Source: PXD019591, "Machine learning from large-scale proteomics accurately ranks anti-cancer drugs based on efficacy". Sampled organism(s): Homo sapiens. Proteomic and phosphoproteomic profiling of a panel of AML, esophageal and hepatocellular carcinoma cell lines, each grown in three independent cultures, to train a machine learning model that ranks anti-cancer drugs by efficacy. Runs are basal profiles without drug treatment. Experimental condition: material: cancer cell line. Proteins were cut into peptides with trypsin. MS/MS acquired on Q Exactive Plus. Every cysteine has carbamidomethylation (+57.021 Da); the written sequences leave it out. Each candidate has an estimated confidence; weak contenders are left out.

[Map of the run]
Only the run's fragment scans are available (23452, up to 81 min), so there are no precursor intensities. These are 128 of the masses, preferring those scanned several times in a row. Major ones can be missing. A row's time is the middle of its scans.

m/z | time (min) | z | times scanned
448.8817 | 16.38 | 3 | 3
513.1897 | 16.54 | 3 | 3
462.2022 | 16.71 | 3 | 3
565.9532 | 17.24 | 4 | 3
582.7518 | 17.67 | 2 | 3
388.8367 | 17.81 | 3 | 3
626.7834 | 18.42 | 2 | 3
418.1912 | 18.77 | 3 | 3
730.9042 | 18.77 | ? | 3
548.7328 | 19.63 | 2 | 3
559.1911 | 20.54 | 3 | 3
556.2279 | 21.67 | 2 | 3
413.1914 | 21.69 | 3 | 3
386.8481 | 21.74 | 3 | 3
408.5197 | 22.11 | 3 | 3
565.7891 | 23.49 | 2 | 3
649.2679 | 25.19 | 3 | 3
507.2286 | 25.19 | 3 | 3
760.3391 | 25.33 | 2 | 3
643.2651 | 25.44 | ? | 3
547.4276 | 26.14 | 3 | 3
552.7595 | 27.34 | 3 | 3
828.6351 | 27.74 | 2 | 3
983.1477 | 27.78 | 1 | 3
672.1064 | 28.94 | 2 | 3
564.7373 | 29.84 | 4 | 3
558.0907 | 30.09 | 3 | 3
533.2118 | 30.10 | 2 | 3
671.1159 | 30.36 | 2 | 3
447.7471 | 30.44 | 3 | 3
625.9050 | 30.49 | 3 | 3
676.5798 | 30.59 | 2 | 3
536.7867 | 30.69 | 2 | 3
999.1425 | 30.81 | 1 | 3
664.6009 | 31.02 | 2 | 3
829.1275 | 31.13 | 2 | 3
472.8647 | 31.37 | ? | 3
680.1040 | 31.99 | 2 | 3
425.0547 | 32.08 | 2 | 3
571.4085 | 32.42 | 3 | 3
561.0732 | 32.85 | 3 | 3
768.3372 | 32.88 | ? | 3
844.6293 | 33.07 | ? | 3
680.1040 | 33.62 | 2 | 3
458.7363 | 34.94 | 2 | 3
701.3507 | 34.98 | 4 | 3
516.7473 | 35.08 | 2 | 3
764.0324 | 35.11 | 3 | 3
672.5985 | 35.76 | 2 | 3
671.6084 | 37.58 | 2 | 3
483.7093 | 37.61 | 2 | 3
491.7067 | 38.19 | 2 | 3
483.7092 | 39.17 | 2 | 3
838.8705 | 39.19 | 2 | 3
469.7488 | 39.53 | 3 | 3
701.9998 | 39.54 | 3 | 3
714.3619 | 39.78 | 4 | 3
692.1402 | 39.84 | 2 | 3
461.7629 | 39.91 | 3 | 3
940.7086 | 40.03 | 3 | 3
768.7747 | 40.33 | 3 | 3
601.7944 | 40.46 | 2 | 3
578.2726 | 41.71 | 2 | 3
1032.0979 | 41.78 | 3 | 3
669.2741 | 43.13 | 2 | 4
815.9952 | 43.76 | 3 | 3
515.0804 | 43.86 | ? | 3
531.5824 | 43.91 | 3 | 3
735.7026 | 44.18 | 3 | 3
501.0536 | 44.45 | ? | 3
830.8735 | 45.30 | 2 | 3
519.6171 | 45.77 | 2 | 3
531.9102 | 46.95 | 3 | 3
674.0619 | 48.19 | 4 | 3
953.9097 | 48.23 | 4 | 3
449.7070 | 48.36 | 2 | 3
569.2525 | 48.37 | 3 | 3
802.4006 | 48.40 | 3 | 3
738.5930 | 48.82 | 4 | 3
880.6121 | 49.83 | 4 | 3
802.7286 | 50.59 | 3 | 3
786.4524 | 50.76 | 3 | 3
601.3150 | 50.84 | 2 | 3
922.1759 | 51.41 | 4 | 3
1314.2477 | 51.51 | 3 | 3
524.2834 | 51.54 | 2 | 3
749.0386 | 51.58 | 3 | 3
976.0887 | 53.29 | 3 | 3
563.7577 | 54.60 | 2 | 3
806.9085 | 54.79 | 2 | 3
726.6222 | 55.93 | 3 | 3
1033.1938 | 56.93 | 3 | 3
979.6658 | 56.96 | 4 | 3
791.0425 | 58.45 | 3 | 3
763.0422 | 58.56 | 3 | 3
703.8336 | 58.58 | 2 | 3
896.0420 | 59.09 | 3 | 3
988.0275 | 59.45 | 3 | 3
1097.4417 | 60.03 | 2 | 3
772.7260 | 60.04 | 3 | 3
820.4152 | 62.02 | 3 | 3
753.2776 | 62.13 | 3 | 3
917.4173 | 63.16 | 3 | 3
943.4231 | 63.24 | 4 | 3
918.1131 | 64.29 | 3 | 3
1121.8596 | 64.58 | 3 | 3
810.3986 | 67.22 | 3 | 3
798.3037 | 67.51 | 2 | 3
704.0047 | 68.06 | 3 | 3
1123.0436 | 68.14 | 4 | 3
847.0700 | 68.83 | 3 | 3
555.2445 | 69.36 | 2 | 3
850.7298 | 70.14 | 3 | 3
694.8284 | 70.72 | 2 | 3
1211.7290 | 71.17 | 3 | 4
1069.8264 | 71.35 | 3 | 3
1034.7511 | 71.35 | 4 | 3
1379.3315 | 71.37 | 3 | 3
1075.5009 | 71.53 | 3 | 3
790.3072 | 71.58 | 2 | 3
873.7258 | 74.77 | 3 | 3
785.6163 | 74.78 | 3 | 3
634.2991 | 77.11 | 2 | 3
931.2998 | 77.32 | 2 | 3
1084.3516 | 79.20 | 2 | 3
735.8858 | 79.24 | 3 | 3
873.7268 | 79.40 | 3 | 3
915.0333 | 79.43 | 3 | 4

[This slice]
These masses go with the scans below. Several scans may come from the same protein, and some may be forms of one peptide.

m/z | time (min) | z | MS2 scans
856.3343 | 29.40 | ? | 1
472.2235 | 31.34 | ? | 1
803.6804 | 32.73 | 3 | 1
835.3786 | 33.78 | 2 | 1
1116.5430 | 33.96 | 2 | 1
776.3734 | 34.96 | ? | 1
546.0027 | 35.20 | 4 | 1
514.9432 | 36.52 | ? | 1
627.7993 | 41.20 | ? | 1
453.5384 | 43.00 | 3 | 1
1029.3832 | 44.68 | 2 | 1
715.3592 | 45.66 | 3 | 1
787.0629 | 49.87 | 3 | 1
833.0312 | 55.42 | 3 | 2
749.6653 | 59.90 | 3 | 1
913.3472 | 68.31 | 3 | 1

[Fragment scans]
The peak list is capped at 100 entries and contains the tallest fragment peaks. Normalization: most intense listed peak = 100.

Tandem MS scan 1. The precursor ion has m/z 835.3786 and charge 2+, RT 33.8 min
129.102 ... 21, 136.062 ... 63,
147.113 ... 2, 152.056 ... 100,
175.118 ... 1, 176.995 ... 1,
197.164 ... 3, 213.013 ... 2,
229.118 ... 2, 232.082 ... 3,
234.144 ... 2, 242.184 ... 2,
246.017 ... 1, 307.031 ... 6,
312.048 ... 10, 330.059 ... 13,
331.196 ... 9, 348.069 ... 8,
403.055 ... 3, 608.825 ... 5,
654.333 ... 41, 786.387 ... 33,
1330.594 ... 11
Shortlist:
- KIDAGTMAEPSAS(ph)PSK, 65%
- KIDAGTMAEPS(ph)ASPSK, 20%
- KIDAGT(ph)MAEPSASPSK, 5%
Localization is not certain.
Ion assignments, assuming the first:
y1-18: 129.10
y1: 147.11
y2: 234.14
b2: 242.18
y3: 331.20
precursor-98^2: 786.39
y14-98: 1330.59

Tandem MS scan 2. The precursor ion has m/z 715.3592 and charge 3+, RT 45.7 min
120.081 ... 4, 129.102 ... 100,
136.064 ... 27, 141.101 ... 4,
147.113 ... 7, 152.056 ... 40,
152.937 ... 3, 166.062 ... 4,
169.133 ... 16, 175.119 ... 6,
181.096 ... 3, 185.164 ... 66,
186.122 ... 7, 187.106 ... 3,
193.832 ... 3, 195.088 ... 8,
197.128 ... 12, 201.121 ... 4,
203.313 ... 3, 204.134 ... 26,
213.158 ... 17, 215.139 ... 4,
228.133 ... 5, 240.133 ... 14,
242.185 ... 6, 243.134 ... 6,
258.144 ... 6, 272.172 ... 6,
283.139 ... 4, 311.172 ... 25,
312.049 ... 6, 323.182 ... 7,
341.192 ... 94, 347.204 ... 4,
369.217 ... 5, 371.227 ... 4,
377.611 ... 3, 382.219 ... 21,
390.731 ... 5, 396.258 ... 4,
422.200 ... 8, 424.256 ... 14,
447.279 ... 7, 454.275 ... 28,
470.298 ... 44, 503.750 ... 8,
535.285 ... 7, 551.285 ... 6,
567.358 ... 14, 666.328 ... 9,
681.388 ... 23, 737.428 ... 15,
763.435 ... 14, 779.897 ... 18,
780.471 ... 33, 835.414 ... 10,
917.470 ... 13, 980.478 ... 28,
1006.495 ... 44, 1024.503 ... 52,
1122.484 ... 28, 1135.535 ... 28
Shortlist:
- VLKEPVNLEGDDTS(ph)LIHGK, 70%
- VLKEPVNLEGDDT(ph)SLIHGK, 25%
Localization is not certain.
Ion assignments, assuming the first:
y1-18: 129.10
y1: 147.11
internal PV-28: 169.13
a2: 185.16
y2-18: 186.12
y2-17: 187.11
internal HG: 195.09
internal PV: 197.13
y2: 204.13
b2: 213.16
internal LE-28: 215.14
internal NL: 228.13
internal KE-18: 240.13
internal LK: 242.19
internal LE: 243.13
internal KE: 258.14
internal PVN: 311.17
y3-18: 323.18
y3: 341.19
y7-98^2: 369.22
internal LKE: 371.23
b7-17^2: 382.22
b7^2: 390.73
internal PVNL: 424.26
b8^2: 447.28
y4: 454.28
b4: 470.30
b5: 567.36
y7-98: 737.43
b7-17: 763.44
b7: 780.47
y7: 835.41
y17-98^2: 917.47
y10-98: 1024.50
y10: 1122.48

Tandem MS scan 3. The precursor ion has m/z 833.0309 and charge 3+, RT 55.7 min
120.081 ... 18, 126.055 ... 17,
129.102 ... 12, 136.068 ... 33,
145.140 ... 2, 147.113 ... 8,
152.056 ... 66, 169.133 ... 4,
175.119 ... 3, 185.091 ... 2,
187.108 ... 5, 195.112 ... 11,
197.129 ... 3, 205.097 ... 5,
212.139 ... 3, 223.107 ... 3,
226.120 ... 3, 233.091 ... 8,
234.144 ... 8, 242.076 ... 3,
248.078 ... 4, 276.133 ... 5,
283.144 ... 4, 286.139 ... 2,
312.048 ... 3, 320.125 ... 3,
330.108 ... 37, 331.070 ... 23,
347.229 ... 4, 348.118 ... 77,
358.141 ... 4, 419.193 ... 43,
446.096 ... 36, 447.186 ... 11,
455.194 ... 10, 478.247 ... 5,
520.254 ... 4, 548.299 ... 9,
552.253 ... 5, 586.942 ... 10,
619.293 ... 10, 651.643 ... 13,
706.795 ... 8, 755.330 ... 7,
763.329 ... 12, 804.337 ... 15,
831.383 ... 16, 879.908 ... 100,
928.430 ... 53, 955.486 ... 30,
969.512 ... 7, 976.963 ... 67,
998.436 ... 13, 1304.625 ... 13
Shortlist:
- S(ph)YDVPPPPMEPDHPFYSNISK, 98%
Ion assignments:
F immonium: 120.08
y1-18: 129.10
y1: 147.11
internal VP-28: 169.13
internal PP: 195.11
internal VP: 197.13
b2-98: 233.09
y2: 234.14
b2: 331.07
y3: 347.23
b3-98: 348.12
internal PME: 358.14
b3: 446.10
b4-98: 447.19
internal PPME: 455.19
y8^2: 478.25
y5: 548.30
y14^2: 831.38
y15^2: 879.91
y16^2: 928.43
y8: 955.49
y17^2: 976.96
y11: 1304.63

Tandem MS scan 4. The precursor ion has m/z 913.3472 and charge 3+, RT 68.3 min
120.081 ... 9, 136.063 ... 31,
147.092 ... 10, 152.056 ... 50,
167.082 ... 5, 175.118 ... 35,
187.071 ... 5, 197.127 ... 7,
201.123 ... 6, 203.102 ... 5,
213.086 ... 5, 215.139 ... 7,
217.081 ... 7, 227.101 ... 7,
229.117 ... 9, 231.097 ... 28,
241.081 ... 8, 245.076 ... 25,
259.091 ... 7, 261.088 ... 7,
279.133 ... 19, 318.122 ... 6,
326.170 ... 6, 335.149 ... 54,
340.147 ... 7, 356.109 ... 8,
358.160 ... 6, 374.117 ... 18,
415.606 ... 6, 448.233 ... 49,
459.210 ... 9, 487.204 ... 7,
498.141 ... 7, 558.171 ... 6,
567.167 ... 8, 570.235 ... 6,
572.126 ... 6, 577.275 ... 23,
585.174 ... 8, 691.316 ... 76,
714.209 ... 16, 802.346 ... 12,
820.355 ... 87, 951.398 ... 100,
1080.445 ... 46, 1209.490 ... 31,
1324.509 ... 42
Shortlist:
- SS(ph)SDDEEQLTELDEEMENEICR, 35%
- SSS(ph)DDEEQLTELDEEMENEICR, 30%
- S(ph)SSDDEEQLTELDEEMENEICR, 15%
- SSSDDEEQLT(ph)ELDEEMENEICR, 15%
Localization is not certain.
Ion assignments, assuming the first:
y1: 175.12
internal LT-18: 197.13
internal LD-28: 201.12
internal TE-28: 203.10
internal TE-18: 213.09
internal LT: 215.14
internal DE-28: 217.08
internal LD: 229.12
internal TE: 231.10
internal EE-18: 241.08
internal DE: 245.08
internal EE: 259.09
internal EM: 261.09
y2-17: 318.12
y2: 335.15
internal ELD-18: 340.15
internal DEE-18: 356.11
internal ELD: 358.16
internal DEE: 374.12
y3: 448.23
internal TELD: 459.21
internal ELDE: 487.20
b5: 572.13
y4: 577.28
y5: 691.32
y6-18: 802.35
y6: 820.36
y7: 951.40
y8: 1080.45
y9: 1209.49
y10: 1324.51

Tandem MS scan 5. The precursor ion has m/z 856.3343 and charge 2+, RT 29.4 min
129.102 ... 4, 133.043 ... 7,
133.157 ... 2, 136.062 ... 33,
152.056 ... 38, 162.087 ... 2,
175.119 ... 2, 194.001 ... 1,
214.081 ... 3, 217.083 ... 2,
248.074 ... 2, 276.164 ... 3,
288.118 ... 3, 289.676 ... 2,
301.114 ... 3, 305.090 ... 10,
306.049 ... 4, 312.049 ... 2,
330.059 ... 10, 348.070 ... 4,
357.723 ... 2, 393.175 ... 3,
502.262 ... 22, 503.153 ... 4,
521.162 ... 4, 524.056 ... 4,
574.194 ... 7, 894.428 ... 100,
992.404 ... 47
Shortlist:
- SGCSEAQPPES(ph)PETR, 90%
Ion assignments:
C(cam) immonium: 133.04
y1: 175.12
y2: 276.16
internal SEA: 288.12
b3: 305.09
y4: 502.26
b5-18: 503.15
b5: 521.16
b6-18: 574.19
y8-98: 894.43
y8: 992.40

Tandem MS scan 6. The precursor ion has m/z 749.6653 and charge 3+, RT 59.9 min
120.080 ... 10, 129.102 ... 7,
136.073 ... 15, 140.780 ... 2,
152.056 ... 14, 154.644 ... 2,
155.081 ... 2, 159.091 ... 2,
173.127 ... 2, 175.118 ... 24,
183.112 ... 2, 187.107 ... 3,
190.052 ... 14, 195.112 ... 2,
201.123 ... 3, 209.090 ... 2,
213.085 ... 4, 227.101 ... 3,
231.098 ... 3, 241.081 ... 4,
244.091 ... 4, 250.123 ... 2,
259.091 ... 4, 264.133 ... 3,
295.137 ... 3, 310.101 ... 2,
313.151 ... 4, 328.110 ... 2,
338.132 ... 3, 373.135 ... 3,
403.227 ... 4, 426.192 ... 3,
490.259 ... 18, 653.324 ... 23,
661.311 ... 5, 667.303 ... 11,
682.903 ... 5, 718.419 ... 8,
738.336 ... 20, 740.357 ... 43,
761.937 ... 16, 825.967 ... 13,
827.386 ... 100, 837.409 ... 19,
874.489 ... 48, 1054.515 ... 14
Shortlist:
- VSGS(ph)PEQAVEENLSSYSLDR, 98%
Ion assignments:
Y immonium: 136.07
internal LS-28: 173.13
y1: 175.12
internal LS-18: 183.11
b2: 187.11
internal LS: 201.12
internal PE-18: 209.09
internal PE: 227.10
internal EE-28: 231.10
internal EE-18: 241.08
internal EN: 244.09
internal EE: 259.09
b4-98: 313.15
internal SSY: 338.13
internal EEN: 373.14
y3: 403.23
y4: 490.26
y5: 653.32
b7-98: 667.30
b8-98: 738.34
y6: 740.36
y7: 827.39
b9-98: 837.41
y9: 1054.52

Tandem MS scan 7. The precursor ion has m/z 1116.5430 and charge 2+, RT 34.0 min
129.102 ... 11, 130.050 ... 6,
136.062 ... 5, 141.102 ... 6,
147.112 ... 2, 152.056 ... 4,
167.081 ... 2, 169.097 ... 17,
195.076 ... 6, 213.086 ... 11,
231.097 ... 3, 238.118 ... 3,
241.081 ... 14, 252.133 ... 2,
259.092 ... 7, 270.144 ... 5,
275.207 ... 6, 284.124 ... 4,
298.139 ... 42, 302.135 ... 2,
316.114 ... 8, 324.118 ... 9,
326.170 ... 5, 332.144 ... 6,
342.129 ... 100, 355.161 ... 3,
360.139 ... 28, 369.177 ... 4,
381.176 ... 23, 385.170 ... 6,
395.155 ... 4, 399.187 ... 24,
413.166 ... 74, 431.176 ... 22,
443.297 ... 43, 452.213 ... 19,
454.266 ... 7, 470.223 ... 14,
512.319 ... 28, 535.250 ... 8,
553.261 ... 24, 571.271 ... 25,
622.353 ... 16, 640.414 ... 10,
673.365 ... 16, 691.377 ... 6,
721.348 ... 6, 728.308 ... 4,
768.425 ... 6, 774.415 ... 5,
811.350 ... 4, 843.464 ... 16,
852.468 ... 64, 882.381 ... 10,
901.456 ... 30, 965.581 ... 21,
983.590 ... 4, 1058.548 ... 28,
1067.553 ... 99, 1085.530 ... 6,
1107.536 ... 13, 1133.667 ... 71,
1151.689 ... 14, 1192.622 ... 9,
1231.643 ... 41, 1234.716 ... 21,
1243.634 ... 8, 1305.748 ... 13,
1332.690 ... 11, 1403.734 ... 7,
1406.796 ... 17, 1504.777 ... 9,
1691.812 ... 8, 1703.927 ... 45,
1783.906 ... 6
Shortlist:
- (ac)-SETAPAETATPAPVEKS(ph)PAKK, 99%
Ion assignments:
y1-18: 129.10
b1: 130.05
internal AP-28: 141.10
y1: 147.11
internal AP: 169.10
a2: 231.10
b2-18: 241.08
internal TAP-18: 252.13
b2: 259.09
internal TAP: 270.14
y2: 275.21
internal ETA-18: 284.12
internal PAE: 298.14
internal ETA: 302.14
internal PVE: 326.17
a3: 332.14
b3-18: 342.13
b3: 360.14
internal APAE: 369.18
internal ETAP: 399.19
b4-18: 413.17
b4: 431.18
y4: 443.30
internal PVEK: 454.27
internal PAETA: 470.22
y5-98: 512.32
internal PAETAT: 571.27
internal PAPVEK: 622.35
y6-98: 640.41
b7: 728.31
y15-98^2: 768.43
b8-18: 811.35
y17-98^2: 852.47
b9-18: 882.38
y17^2: 901.46
y9-98: 965.58
precursor-98^2: 1067.55
precursor-18^2: 1107.54
y11-98: 1133.67
y11: 1231.64
y12-98: 1234.72
y13-98: 1305.75
y12: 1332.69
y13: 1403.73
y14-98: 1406.80
y14: 1504.78
b17-98: 1691.81
y17-98: 1703.93
y17-18: 1783.91

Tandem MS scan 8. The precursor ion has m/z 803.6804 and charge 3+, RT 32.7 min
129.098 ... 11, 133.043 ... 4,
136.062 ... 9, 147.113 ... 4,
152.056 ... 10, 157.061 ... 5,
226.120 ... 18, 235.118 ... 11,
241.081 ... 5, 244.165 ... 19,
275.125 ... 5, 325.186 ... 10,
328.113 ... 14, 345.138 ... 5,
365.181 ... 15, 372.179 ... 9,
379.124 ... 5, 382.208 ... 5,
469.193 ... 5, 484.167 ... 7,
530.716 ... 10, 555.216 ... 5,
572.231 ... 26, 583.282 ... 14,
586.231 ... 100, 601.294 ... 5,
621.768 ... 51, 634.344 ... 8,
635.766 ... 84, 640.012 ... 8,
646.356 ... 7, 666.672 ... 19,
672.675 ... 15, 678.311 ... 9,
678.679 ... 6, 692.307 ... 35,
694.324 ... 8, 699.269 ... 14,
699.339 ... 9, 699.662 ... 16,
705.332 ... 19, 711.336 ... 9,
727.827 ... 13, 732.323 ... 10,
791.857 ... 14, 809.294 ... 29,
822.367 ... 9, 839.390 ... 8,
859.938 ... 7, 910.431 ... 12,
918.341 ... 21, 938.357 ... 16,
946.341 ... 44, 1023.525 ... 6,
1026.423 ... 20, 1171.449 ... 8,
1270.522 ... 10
Shortlist:
- (pyro)-QESCSPHHPQVLAQQGSGSS(ph)PK, 80%
- (pyro)-QESCSPHHPQVLAQQGSGS(ph)SPK, 15%
Localization is not certain.
Ion assignments, assuming the first:
C(cam) immonium: 133.04
y1: 147.11
internal PQ: 226.12
internal PH: 235.12
b2: 241.08
y2: 244.17
internal HH: 275.13
internal PQV: 325.19
b3: 328.11
y8-98^2: 365.18
internal PHH: 372.18
y9-18^2: 469.19
y5: 555.22
b10^2: 586.23
y7-98: 601.29
b11^2: 635.77
b12^2: 692.31
y7: 699.27
b13^2: 727.83
b14^2: 791.86
b7: 809.29
y9-17: 938.36
b8: 946.34
y10: 1026.42
b10: 1171.45
b11: 1270.52

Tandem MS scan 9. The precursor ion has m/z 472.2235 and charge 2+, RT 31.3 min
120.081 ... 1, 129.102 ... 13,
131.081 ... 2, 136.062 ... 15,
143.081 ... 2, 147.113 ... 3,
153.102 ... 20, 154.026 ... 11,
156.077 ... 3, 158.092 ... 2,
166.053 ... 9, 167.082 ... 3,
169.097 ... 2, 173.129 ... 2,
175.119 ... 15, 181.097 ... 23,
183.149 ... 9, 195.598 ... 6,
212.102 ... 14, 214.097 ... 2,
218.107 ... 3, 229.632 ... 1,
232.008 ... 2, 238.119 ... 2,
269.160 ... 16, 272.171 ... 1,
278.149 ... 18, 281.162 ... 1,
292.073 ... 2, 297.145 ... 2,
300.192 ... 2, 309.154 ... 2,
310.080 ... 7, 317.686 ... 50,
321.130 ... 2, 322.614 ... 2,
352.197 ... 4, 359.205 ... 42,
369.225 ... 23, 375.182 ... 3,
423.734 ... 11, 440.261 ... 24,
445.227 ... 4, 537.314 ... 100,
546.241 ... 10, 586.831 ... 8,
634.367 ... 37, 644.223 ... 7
Shortlist:
- GAT(ph)PPAPPR, 99%
Ion assignments:
y1-17: 158.09
internal PA: 169.10
y1: 175.12
b3-98: 212.10
y5^2: 269.16
y2: 272.17
b4-98: 309.15
b3: 310.08
y6^2: 317.69
y3-17: 352.20
y7-98^2: 359.21
y3: 369.23
y4: 440.26
y5: 537.31
y6: 634.37

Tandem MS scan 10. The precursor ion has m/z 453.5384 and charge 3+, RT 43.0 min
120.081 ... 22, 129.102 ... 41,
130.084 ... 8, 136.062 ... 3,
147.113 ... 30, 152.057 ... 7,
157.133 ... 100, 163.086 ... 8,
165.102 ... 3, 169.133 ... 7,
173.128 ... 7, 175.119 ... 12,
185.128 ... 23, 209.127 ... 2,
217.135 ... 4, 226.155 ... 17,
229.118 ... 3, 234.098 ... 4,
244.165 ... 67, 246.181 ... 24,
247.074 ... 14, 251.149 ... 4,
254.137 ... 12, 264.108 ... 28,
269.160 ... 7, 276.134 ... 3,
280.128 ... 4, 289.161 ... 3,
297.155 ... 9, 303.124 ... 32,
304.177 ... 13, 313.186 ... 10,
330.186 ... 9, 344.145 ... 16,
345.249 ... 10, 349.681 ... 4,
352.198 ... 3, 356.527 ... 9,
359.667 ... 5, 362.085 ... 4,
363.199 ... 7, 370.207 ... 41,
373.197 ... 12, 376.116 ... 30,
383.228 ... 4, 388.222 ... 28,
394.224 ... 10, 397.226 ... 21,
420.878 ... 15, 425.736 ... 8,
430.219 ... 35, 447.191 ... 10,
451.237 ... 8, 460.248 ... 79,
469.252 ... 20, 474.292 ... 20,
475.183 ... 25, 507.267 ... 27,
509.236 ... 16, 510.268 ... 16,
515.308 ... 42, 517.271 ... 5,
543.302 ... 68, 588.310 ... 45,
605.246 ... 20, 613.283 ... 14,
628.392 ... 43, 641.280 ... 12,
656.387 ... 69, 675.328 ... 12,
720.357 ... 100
Shortlist:
- RFS(ph)GLLHGS(ph)PK, 99%
Ion assignments:
F immonium: 120.08
y1-18: 129.10
y1-17: 130.08
y1: 147.11
y2-18: 226.16
y2: 244.17
y5-98^2: 254.14
y5^2: 303.12
b2: 304.18
y3-98: 313.19
y6^2: 359.67
internal HGS(ph): 362.09
y4-98: 370.21
b3-98: 373.20
b7-98^2: 397.23
precursor-98^3: 420.88
b8-98^2: 425.74
b4-98: 430.22
y5-98: 507.27
b9-98^2: 509.24
b5-98: 543.30
y5: 605.25
a5: 613.28
b5: 641.28
b6-98: 656.39

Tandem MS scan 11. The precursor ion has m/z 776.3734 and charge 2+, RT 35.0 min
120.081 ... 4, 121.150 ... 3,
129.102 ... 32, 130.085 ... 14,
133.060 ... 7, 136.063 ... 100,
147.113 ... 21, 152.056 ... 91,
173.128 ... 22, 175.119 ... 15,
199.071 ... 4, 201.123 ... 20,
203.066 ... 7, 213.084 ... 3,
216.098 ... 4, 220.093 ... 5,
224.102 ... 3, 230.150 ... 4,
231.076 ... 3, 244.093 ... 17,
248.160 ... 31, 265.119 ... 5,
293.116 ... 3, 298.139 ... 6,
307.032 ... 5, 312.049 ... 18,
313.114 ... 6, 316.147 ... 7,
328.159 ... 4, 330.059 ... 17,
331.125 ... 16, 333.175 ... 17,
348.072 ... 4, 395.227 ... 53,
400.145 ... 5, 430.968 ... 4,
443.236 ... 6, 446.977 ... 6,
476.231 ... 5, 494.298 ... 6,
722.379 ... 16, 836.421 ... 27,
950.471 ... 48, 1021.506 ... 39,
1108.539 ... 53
Shortlist:
- LSDQSANNNNVFTK, 99%
Ion assignments:
F immonium: 120.08
y1-18: 129.10
y1-17: 130.09
y1: 147.11
a2: 173.13
b2: 201.12
internal SD: 203.07
internal QS: 216.10
y2-18: 230.15
internal DQ: 244.09
y2: 248.16
b3-18: 298.14
internal SDQ-18: 313.11
b3: 316.15
internal NNV: 328.16
internal SDQ: 331.13
y3: 395.23
y4: 494.30
y6: 722.38
y7: 836.42
y8: 950.47
y9: 1021.51
y10: 1108.54

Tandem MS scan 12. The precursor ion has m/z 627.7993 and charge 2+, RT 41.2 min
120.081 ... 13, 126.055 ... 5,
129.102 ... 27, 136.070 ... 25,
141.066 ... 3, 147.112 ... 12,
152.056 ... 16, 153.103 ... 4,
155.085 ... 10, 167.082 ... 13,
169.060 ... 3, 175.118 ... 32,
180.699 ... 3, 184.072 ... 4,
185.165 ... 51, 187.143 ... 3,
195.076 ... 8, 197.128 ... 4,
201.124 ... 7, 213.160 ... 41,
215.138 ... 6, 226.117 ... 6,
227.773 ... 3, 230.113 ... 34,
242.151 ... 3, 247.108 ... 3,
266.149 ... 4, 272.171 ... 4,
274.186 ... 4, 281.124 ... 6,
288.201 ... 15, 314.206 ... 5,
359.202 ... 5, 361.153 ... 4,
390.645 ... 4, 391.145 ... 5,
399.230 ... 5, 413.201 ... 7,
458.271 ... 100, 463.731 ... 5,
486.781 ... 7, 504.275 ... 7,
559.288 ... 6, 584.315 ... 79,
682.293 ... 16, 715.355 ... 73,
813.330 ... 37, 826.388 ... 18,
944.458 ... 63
Shortlist:
- VLTQMGS(ph)PSVR, 99%
Ion assignments:
y1: 175.12
a2: 185.17
internal LT-28: 187.14
internal LT-18: 197.13
b2: 213.16
internal LT: 215.14
internal TQ: 230.11
y2: 274.19
b3: 314.21
internal TQM: 361.15
y4: 458.27
y6-98: 584.32
y6: 682.29
y7-98: 715.36
y7: 813.33
y9-98: 944.46

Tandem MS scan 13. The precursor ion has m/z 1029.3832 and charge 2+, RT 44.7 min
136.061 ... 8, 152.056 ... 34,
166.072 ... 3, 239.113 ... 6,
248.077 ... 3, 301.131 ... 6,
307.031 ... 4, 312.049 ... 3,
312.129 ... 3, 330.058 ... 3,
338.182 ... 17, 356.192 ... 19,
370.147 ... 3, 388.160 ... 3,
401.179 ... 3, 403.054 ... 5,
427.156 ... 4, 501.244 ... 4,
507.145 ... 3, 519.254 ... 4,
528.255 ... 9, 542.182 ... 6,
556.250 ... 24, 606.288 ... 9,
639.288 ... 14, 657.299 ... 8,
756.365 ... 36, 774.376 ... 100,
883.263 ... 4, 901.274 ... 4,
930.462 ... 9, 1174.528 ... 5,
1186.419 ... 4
Shortlist:
- GGQS(ph)DDDEDEGVPASYHTV, 99%
Ion assignments:
internal HT: 239.11
internal YH: 301.13
b4-98: 312.13
y3-18: 338.18
y3: 356.19
internal SYH-18: 370.15
internal SYH: 388.16
b5-98: 427.16
y4-18: 501.24
y4: 519.25
b6-98: 542.18
internal PASYH: 556.25
y5: 606.29
internal PASYHT: 657.30
y7-18: 756.37
y7: 774.38
b9-98: 901.27
y9: 930.46
y11: 1174.53
b12-98: 1186.42

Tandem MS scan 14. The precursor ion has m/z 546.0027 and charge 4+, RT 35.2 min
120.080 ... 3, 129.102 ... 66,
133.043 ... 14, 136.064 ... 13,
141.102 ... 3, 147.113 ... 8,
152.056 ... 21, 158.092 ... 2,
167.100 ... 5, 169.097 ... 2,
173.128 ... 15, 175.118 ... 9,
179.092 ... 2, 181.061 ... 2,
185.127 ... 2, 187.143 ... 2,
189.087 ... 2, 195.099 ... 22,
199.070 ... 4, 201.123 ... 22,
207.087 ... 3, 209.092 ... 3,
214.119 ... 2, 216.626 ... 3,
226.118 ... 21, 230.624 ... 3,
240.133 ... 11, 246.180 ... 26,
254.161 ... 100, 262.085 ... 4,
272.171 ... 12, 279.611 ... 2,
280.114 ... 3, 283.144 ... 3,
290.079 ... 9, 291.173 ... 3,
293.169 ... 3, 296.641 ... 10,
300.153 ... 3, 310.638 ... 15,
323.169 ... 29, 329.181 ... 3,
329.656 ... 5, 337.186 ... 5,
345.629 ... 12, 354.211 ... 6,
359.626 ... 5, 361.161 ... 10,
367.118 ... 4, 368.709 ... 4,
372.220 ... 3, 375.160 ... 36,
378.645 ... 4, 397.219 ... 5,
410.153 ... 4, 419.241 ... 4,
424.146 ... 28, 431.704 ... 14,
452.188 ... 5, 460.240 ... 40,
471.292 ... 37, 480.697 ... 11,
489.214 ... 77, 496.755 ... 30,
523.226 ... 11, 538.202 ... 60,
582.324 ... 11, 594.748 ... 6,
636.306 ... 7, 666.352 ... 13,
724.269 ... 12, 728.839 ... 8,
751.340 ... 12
Shortlist:
- RPS(ph)HCELDLAEGHQPQKV, 99%
Ion assignments:
C(cam) immonium: 133.04
internal LA: 185.13
internal QP: 226.12
b4-98^2: 230.62
y2: 246.18
b2: 254.16
internal CE-28: 262.09
b4^2: 279.61
internal CE: 290.08
internal DLA: 300.15
b5-98^2: 310.64
internal PQK: 354.21
b5^2: 359.63
y6^2: 368.71
b6-98^2: 375.16
y7^2: 397.22
b6^2: 424.15
b7-98^2: 431.70
internal EGHQ: 452.19
b4-98: 460.24
y4: 471.29
b7^2: 480.70
b8-98^2: 489.21
b8^2: 538.20
y5-17: 582.32
b9^2: 594.75

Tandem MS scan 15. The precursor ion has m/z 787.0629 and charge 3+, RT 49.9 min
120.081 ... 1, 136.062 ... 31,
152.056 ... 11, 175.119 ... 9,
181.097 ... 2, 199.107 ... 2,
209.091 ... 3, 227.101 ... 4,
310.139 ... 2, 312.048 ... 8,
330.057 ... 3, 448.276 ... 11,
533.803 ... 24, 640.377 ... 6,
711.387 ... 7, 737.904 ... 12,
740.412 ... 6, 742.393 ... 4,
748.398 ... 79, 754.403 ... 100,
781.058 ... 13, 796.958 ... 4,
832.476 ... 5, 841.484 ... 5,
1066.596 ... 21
Shortlist:
- ENS(ph)REALAEAALESPRPALVR, 90%
Ion assignments:
y1: 175.12
y8^2: 448.28
y12^2: 640.38
y14^2: 740.41
precursor-98^3: 754.40
precursor-18^3: 781.06
y15^2: 796.96
y16^2: 832.48

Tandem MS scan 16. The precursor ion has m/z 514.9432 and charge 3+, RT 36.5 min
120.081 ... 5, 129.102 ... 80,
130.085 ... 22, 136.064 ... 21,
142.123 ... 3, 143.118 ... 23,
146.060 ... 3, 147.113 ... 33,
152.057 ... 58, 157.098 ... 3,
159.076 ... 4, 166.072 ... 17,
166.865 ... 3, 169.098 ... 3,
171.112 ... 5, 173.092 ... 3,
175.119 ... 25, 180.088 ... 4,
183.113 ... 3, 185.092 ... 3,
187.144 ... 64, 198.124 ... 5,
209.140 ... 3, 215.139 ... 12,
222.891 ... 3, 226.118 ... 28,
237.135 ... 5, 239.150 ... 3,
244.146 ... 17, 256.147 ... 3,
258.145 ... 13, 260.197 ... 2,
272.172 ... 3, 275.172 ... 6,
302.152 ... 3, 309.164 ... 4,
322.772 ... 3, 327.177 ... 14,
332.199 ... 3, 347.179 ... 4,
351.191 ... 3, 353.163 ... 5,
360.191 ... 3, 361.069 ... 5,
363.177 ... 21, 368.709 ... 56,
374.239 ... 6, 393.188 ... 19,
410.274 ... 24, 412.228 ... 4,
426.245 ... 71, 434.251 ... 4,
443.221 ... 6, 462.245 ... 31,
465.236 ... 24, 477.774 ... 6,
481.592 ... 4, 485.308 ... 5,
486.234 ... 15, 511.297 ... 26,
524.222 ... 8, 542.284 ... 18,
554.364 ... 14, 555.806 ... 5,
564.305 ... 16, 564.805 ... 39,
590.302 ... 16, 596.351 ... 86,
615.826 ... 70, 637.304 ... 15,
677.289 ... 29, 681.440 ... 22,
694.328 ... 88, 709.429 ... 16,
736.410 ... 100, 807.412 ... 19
Shortlist:
- RST(ph)VLGLPQHVQK, 60%
- RS(ph)TVLGLPQHVQK, 40%
Localization is not certain.
Ion assignments, assuming the first:
y1-18: 129.10
y1-17: 130.09
internal LG-28: 143.12
y1: 147.11
internal LG: 171.11
internal PQ-28: 198.12
internal HV-28: 209.14
internal PQ: 226.12
internal HV: 237.14
y2-17: 258.15
y2: 275.17
b3-98: 327.18
y6-17^2: 360.19
internal PQH: 363.18
y6^2: 368.71
y3: 374.24
b4-98: 426.25
internal PQHV: 462.25
y4: 511.30
b4: 524.22
internal PQHVQ: 590.30
b6-98: 596.35
b5: 637.30
b6: 694.33
b7-98: 709.43
y6: 736.41
b7: 807.41

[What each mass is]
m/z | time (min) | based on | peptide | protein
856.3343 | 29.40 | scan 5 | SGCSEAQPPES(ph)PETR | TACC3
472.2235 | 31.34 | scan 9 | GAT(ph)PPAPPR | SAMD1
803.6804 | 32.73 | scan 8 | (pyro)-QESCSPHHPQVLAQQGSGSS(ph)PK (site uncertain) | ZNF687
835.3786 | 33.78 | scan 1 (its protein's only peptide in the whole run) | KIDAGTMAEPSAS(ph)PSK (site uncertain) | C9orf40 (rests on one peptide)
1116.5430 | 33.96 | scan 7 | (ac)-SETAPAETATPAPVEKS(ph)PAKK | H1-5
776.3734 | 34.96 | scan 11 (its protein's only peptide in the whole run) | LSDQSANNNNVFTK | TAX1BP1 (rests on one peptide)
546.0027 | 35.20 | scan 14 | RPS(ph)HCELDLAEGHQPQKV | LYL1
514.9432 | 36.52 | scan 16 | RST(ph)VLGLPQHVQK (site uncertain) | NHSL3
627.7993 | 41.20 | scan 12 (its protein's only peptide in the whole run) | VLTQMGS(ph)PSVR | SMAD2 (rests on one peptide)
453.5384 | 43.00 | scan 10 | RFS(ph)GLLHGS(ph)PK | PSTPIP1
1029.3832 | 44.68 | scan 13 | GGQS(ph)DDDEDEGVPASYHTV | GBF1
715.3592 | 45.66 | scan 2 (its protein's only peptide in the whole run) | VLKEPVNLEGDDTS(ph)LIHGK (site uncertain) | SLC6A15 (rests on one peptide)
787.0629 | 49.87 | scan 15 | ENS(ph)REALAEAALESPRPALVR | NHERF1
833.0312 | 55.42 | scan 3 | S(ph)YDVPPPPMEPDHPFYSNISK | PGAM1 (or a close relative)
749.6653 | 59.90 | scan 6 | VSGS(ph)PEQAVEENLSSYSLDR | TACC3
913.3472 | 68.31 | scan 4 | SS(ph)SDDEEQLTELDEEMENEICR (site uncertain) | SAAL1

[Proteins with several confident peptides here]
- Scans 5 and 6: 2 peptides of Transforming acidic coiled-coil-containing protein 3 (TACC3, Q9Y6A5). These scans cover residues 174-193 and 424-438 of its 838 residues.